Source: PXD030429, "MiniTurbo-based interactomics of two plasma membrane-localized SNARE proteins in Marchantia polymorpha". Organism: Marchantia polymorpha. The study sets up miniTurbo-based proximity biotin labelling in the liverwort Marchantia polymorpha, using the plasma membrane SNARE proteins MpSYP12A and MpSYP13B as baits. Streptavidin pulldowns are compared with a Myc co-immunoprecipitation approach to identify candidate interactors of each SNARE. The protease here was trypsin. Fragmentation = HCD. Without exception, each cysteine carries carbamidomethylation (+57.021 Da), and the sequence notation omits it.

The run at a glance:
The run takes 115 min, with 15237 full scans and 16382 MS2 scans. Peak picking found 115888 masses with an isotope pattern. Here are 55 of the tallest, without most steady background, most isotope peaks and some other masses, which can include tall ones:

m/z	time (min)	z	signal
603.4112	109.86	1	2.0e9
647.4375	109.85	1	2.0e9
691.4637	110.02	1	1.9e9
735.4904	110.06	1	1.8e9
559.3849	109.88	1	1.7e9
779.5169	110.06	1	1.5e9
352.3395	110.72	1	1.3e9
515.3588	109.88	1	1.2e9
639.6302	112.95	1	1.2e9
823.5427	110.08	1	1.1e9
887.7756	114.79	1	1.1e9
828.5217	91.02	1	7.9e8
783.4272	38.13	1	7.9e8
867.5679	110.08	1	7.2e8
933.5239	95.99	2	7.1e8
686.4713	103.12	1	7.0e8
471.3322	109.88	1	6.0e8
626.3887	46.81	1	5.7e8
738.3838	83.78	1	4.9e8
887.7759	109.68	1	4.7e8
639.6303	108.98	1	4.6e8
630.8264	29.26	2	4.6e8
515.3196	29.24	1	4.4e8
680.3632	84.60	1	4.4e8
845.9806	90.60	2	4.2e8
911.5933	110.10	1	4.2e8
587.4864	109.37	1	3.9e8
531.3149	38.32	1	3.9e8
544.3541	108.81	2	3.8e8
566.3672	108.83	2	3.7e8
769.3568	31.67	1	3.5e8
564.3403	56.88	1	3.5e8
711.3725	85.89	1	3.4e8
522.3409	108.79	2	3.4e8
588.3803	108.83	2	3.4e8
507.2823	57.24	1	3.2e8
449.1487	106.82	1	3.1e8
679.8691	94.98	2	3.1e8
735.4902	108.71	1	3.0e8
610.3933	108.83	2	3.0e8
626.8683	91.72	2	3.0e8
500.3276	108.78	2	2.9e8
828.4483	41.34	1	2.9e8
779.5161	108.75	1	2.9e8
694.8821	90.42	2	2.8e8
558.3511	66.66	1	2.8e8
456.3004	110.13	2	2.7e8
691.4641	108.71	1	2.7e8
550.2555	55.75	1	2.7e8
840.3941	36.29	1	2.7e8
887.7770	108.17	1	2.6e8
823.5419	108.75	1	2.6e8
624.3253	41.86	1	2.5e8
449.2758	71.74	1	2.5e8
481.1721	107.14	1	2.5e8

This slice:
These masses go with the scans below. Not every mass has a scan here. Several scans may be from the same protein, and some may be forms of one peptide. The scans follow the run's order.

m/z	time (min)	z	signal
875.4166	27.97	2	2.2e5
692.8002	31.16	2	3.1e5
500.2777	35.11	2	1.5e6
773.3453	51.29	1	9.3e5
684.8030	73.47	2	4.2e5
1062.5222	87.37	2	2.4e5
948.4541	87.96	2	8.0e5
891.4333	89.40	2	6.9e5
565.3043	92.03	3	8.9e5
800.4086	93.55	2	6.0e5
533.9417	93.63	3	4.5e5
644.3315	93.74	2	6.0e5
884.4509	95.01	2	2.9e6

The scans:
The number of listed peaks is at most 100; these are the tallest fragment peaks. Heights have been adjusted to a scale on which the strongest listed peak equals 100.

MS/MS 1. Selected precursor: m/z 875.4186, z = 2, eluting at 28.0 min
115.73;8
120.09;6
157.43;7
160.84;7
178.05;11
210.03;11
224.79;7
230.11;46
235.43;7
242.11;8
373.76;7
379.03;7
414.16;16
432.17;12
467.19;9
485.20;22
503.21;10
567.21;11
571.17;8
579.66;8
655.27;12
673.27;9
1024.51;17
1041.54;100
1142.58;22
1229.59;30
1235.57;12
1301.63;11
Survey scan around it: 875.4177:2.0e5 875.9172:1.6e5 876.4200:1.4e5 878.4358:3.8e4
Assignments: 230.11 [y2], 1041.54 [y10], 1142.58 [y11], 1229.59 [y12], 1235.57 [b13], 1024.51 [y10-NH3], 432.17 [b5-H2O], 503.21 [b6-H2O]
Proposed peptide: SSSSTASTPTATRPSTPN - 90%

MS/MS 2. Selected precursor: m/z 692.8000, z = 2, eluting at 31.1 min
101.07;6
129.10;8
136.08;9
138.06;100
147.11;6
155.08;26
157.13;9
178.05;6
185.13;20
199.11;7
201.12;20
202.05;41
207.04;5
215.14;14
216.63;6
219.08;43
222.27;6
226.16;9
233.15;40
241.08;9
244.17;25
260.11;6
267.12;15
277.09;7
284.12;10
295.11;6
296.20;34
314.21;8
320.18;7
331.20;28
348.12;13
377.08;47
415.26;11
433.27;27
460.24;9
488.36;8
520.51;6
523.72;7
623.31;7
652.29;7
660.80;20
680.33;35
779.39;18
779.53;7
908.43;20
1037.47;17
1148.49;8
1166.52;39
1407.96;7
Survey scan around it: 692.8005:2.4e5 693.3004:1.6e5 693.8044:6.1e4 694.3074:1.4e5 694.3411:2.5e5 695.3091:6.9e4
Assignments: 147.11 [y1], 244.17 [y2], 331.20 [y3], 460.24 [y4], 623.31 [y5], 680.33 [y6], 779.39 [y7], 908.43 [y8], 1037.47 [y9], 1166.52 [y10], 219.08 [b2], 348.12 [b3], 129.10 [y1-H2O], 226.16 [y2-H2O], 155.08 [b2-CH4SO], 284.12 [b3-CH4SO], 660.80 [p-CH4SO 2+], 136.08 [imm. Y]
Proposed peptide: AM(ox)EEEVGYESPK - 99%

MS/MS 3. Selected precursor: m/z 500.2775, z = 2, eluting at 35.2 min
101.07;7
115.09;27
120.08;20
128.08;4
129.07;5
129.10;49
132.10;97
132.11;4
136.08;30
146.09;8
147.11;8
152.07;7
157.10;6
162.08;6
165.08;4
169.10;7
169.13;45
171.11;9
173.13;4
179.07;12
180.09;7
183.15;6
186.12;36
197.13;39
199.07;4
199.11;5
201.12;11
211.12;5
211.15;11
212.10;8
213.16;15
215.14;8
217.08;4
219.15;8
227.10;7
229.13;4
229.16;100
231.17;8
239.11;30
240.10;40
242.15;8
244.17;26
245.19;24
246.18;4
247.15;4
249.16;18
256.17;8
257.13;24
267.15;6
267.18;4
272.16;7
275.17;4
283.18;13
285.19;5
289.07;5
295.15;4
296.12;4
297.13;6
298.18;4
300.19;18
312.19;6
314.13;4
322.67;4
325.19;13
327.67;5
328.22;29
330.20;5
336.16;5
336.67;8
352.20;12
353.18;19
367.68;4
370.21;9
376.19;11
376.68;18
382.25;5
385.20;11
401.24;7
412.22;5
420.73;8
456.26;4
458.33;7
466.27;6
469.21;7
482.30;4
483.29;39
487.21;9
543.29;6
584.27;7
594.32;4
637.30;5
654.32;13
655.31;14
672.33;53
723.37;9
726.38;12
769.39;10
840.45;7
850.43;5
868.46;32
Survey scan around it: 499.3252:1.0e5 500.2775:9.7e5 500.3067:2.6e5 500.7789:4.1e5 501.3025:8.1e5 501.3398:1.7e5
Assignments: 132.10 [y1], 231.17 [y2], 328.22 [y3], 186.12 [b2], 285.19 [b3], 456.26 [b5], 543.29 [b6], 672.33 [b7], 336.67 [b7 2+], 769.39 [b8], 385.20 [b8 2+], 868.46 [b9], 213.16 [y2-H2O], 169.10 [b2-NH3], 267.18 [b3-H2O], 325.19 [b4-NH3], 654.32 [b7-H2O], 655.31 [b7-NH3], 327.67 [b7-H2O 2+], 376.19 [b8-H2O 2+], 376.68 [b8-NH3 2+], 296.12 [int SEP-H2O], 314.13 [int SEP]
Proposed peptide: GKVGNSEPVL - 99%

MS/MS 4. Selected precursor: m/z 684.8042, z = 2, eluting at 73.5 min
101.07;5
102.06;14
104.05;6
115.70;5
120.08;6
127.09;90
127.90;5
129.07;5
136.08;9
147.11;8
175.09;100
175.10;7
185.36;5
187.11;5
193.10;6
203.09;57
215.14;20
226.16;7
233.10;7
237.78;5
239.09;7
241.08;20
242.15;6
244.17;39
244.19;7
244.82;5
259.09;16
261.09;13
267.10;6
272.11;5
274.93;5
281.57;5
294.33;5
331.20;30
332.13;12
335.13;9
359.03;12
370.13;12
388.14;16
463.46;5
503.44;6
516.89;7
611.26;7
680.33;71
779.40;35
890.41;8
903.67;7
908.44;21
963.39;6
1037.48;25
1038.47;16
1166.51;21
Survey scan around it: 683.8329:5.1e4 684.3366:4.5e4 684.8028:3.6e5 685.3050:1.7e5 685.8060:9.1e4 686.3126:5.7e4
Against scan 2, the neutral mass is about 15.99 Da lighter. The peaks in common include that scan's y1, y2, y3, y6, y7, y8 and y9. Moved by the same mass: that scan's b2 to 203.09, b3 to 332.13.
Assignments: 147.11 [y1], 244.17 [y2], 331.20 [y3], 680.33 [y6], 779.40 [y7], 908.44 [y8], 1037.48 [y9], 203.09 [b2], 332.13 [b3], 226.16 [y2-H2O], 175.09 [a2], 233.10 [int ME-CO], 241.08 [int EE-H2O], 259.09 [int EE], 261.09 [int ME], 370.13 [int EEE-H2O], 388.14 [int EEE], 102.06 [imm. E], 104.05 [imm. M], 136.08 [imm. Y]
Proposed peptide: AMEEEVGYESPK - 99%

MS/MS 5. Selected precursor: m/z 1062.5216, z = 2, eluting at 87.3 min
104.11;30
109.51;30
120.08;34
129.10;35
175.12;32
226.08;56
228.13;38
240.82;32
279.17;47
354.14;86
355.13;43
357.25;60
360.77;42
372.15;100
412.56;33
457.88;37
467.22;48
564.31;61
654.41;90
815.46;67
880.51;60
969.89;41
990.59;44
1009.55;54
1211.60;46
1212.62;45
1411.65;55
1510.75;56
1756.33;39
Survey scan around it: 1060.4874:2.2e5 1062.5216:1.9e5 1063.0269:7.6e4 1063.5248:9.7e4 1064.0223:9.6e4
Assignments: 357.25 [y3], 654.41 [y6], 880.51 [y8], 1009.55 [y9], 1211.60 [y11], 1510.75 [y14], 372.15 [b3], 129.10 [y1-H2O], 226.08 [b2-H2O], 354.14 [b3-H2O], 355.13 [b3-NH3], 467.22 [b4-H2O]
Proposed peptide: ENQIEVEASDEPEPVTPLK - 90%

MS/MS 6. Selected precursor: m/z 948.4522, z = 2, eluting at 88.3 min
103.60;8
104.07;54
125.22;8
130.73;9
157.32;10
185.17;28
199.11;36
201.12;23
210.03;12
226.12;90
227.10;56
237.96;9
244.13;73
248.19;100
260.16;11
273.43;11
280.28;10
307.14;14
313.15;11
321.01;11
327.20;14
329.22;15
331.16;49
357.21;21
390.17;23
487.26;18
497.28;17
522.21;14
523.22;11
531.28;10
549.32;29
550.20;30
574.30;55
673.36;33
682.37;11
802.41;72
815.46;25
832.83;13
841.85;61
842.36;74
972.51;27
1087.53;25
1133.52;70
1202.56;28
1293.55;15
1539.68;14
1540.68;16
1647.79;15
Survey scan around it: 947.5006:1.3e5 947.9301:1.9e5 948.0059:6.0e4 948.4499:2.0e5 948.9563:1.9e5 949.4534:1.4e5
Assignments: 331.16 [y3], 487.26 [y4], 574.30 [y5], 673.36 [y6], 802.41 [y7], 972.51 [y9], 1087.53 [y10], 1202.56 [y11], 1539.68 [y14], 244.13 [b3], 357.21 [b4], 531.28 [b6], 313.15 [y3-H2O], 226.12 [b3-H2O], 329.22 [a4], 1540.68 [y14 M+1]
Proposed peptide: GSVISSYDDGIEVSRPTN - 99%

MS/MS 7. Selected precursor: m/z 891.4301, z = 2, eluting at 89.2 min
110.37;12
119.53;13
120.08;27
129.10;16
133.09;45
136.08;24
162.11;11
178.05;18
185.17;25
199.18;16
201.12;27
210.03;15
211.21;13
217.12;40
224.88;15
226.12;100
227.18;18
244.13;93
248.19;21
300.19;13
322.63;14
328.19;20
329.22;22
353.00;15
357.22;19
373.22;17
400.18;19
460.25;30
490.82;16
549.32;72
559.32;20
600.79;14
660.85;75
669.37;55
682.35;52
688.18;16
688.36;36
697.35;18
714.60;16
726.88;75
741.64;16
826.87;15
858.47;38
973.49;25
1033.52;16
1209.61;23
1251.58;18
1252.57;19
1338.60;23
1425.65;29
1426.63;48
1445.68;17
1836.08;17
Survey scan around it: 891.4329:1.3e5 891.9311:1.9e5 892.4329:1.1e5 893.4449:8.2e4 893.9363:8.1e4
Compared with scan 6, this peptide measures about 114.04 Da lighter. The peaks in common include scan 6's b3 and b4. Moved by the same mass: scan 6's y3 to 217.12 (y2 here), y4 to 373.22 (y3 here), y5 to 460.25 (y4 here), y6 to 559.32 (y5 here), y7 to 688.36 (y6 here).
Assignments: 217.12 [y2], 373.22 [y3], 460.25 [y4], 559.32 [y5], 688.36 [y6], 858.47 [y8], 973.49 [y9], 1251.58 [y11], 1338.60 [y12], 1425.65 [y13], 244.13 [b3], 357.22 [b4], 226.12 [b3-H2O], 300.19 [int SVI], 136.08 [imm. Y]
Proposed peptide: GSVISSYDDGIEVSRPT - 99%

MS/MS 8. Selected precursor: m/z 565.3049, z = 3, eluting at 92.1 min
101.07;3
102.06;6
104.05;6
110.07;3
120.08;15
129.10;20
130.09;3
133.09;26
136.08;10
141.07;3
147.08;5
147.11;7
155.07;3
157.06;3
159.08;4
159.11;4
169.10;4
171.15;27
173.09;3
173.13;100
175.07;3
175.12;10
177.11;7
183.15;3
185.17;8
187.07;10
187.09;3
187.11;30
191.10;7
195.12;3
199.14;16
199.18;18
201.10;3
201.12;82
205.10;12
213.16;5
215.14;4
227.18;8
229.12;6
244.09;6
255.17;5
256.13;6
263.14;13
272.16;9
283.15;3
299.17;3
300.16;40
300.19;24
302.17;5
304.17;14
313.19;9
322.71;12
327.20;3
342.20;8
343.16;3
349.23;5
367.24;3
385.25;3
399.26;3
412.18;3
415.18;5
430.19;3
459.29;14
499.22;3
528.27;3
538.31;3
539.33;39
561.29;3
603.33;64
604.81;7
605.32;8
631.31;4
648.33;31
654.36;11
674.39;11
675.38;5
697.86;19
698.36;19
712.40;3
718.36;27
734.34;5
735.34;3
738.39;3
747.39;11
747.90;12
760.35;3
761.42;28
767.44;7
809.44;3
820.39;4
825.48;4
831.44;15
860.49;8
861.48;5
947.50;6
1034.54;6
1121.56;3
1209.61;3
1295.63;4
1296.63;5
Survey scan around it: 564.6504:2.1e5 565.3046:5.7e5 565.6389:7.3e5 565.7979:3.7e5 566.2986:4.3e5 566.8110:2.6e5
Assignments: 147.11 [y1], 459.29 [y4], 674.39 [y7], 761.42 [y8], 860.49 [y9], 947.50 [y10], 1034.54 [y11], 561.29 [y12 2+], 604.81 [y13 2+], 1295.63 [y14], 648.33 [y14 2+], 697.86 [y15 2+], 201.12 [b2], 300.19 [b3], 399.26 [b4], 747.39 [b8], 129.10 [y1-H2O], 130.09 [y1-NH3], 272.16 [y5-NH3 2+], 738.39 [y16-H2O 2+], 173.13 [a2], 256.13 [int GTP], 313.19 [int PSK], 343.16 [int GTPS], 698.36 [y15 2+ M+1], 1296.63 [y14 M+1]
Proposed peptide: SLVVSSSSSVSGGTPSKK - 99%

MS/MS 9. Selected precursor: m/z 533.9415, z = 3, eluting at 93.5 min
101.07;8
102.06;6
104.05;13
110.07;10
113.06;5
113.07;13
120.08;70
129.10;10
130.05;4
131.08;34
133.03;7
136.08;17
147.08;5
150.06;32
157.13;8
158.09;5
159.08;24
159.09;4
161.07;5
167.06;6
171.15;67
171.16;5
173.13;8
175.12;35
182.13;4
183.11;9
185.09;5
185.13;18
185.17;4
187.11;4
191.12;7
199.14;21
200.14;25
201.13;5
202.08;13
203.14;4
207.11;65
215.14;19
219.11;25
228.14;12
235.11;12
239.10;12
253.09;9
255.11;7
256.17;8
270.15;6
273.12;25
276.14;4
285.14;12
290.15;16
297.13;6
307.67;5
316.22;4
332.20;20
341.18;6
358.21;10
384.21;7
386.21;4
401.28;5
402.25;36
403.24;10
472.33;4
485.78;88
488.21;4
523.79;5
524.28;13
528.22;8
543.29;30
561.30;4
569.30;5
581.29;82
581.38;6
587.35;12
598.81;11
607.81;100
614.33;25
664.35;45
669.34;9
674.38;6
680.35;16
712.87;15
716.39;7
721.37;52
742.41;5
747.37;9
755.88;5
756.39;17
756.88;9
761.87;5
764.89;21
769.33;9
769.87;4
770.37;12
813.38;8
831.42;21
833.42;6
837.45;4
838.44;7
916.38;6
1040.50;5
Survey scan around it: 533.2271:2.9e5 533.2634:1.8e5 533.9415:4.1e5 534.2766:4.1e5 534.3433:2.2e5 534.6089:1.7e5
Assignments: 175.12 [y1], 402.25 [y3], 614.33 [y5], 307.67 [y5 2+], 485.78 [y8 2+], 543.29 [y9 2+], 607.81 [y10 2+], 664.35 [y11 2+], 721.37 [y12 2+], 764.89 [y13 2+], 159.08 [b2], 273.12 [b3], 386.21 [b4], 158.09 [y1-NH3], 598.81 [y10-H2O 2+], 712.87 [y12-NH3 2+], 755.88 [y13-H2O 2+], 756.39 [y13-NH3 2+], 255.11 [b3-H2O], 131.08 [a2], 358.21 [a4], 488.21 [int EDSR], 101.07 [imm. Q], 102.06 [imm. E]
Proposed peptide: ASNIEDSRIPDVQR - 99%

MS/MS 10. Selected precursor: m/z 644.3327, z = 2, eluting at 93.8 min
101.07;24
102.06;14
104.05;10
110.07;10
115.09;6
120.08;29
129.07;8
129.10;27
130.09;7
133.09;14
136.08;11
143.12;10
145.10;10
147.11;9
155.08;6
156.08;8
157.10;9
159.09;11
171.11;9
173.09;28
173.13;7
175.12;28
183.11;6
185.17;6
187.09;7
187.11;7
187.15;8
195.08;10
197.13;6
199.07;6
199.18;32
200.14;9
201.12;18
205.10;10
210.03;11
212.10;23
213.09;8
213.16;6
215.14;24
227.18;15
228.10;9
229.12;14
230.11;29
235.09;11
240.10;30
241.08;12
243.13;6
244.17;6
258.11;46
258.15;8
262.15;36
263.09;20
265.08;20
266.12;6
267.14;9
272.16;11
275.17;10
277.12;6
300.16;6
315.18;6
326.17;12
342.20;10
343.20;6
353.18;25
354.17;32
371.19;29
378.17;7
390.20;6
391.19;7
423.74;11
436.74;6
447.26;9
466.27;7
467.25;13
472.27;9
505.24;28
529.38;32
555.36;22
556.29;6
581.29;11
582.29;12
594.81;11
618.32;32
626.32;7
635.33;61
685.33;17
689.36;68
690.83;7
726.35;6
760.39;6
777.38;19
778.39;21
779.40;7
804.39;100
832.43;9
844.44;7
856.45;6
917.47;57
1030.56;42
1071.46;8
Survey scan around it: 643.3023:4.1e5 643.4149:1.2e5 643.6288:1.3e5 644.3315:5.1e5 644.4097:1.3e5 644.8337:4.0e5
Assignments: 175.12 [y1], 262.15 [y2], 391.19 [y3], 505.24 [y4], 618.32 [y5], 689.36 [y6], 804.39 [y7], 917.47 [y8], 1030.56 [y9], 258.11 [b2], 371.19 [b3], 240.10 [b2-H2O], 241.08 [b2-NH3], 353.18 [b3-H2O], 354.17 [b3-NH3], 466.27 [b4-H2O], 467.25 [b4-NH3], 581.29 [b5-H2O], 582.29 [b5-NH3], 101.07 [a1], 230.11 [a2], 343.20 [a3], 635.33 [p-H2O 2+], 199.18 [int LL-CO], 201.12 [int LD-CO], 215.14 [int EL-CO], 227.18 [int LL], 229.12 [int LD], 243.13 [int EL], 300.16 [int LDA], 342.20 [int LLD], 102.06 [imm. E]
Proposed peptide: QELLDALNESR - 99%

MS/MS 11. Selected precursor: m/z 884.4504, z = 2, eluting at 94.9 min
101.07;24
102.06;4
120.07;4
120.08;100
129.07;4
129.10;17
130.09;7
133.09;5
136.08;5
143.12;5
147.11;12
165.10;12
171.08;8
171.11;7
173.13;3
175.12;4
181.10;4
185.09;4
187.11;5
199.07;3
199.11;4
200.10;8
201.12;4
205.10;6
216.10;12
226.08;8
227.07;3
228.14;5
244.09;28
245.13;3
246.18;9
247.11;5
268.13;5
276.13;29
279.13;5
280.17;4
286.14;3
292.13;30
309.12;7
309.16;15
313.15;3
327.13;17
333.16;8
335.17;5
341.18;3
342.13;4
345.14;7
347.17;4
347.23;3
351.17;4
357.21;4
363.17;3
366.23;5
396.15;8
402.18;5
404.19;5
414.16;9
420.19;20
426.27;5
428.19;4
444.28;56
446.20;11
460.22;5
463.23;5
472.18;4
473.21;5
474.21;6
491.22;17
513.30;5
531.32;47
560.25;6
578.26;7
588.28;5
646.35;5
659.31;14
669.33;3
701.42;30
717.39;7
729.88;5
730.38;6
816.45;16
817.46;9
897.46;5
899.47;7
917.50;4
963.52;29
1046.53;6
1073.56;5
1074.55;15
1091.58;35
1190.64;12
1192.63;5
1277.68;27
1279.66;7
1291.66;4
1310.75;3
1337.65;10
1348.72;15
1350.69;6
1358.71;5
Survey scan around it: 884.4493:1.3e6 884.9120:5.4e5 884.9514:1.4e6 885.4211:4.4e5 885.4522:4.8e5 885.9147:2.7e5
Assignments: 147.11 [y1], 246.18 [y2], 347.23 [y3], 444.28 [y4], 531.32 [y5], 701.42 [y7], 816.45 [y8], 963.52 [y9], 1091.58 [y10], 1190.64 [y11], 1277.68 [y12], 1348.72 [y13], 292.13 [b3], 420.19 [b4], 491.22 [b5], 578.26 [b6], 129.10 [y1-H2O], 130.09 [y1-NH3], 426.27 [y4-H2O], 513.30 [y5-H2O], 1073.56 [y10-H2O], 1074.55 [y10-NH3], 729.88 [y14-H2O 2+], 730.38 [y14-NH3 2+], 402.18 [b4-H2O], 473.21 [b5-H2O], 560.25 [b6-H2O], 659.31 [b7-H2O], 463.23 [a5], 143.12 [int GI-CO], 171.11 [int GI], 173.13 [int IS-CO], 181.10 [int PT-H2O], 185.09 [int SP], 187.11 [int SV], 199.11 [int PT], 200.10 [int QA], 201.12 [int IS], 205.10 [int GF], 228.14 [int VQ], 276.13 [int FQ], 286.14 [int DGI], 333.16 [int GFQ], 347.17 [int FQA], 404.19 [int GFQA], 101.07 [imm. Q], 120.08 [imm. F]
Proposed peptide: SGFQASVQFDGISPTVK - 99%

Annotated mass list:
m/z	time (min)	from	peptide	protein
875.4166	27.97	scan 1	SSSSTASTPTATRPSTPN	Uncharacterized protein (A0AAF6AT26)
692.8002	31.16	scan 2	AM(ox)EEEVGYESPK	Uncharacterized protein (A0AAF6AT26)
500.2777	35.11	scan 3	GKVGNSEPVL	Uncharacterized protein (A0AAF6AT26)
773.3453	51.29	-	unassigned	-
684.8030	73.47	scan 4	AMEEEVGYESPK	Uncharacterized protein (A0AAF6AT26)
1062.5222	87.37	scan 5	ENQIEVEASDEPEPVTPLK	Uncharacterized protein (A0AAF6AT26)
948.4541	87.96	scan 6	GSVISSYDDGIEVSRPTN	Uncharacterized protein (A0AAF6AT26)
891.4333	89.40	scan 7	GSVISSYDDGIEVSRPT	Uncharacterized protein (A0AAF6AT26)
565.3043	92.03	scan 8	SLVVSSSSSVSGGTPSKK	Uncharacterized protein (A0AAF6AT26)
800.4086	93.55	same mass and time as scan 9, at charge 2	ASNIEDSRIPDVQR	Uncharacterized protein (A0AAF6AT26)
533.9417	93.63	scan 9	ASNIEDSRIPDVQR	Uncharacterized protein (A0AAF6AT26)
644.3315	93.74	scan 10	QELLDALNESR	Uncharacterized protein (A0AAF6AT26)
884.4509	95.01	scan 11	SGFQASVQFDGISPTVK	Uncharacterized protein (A0AAF6AT26)

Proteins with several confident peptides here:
- Scans 1, 2, 3, 4, 5, 6, 7, 8, 9, 10 and 11: 10 peptides of Uncharacterized protein (Mp_1g22270, A0AAF6AT26). These scans cover residues 213-230, 382-399, 435-452, 655-668, 701-711, 832-841, 981-992 and 1065-1100 of its 3161 residues.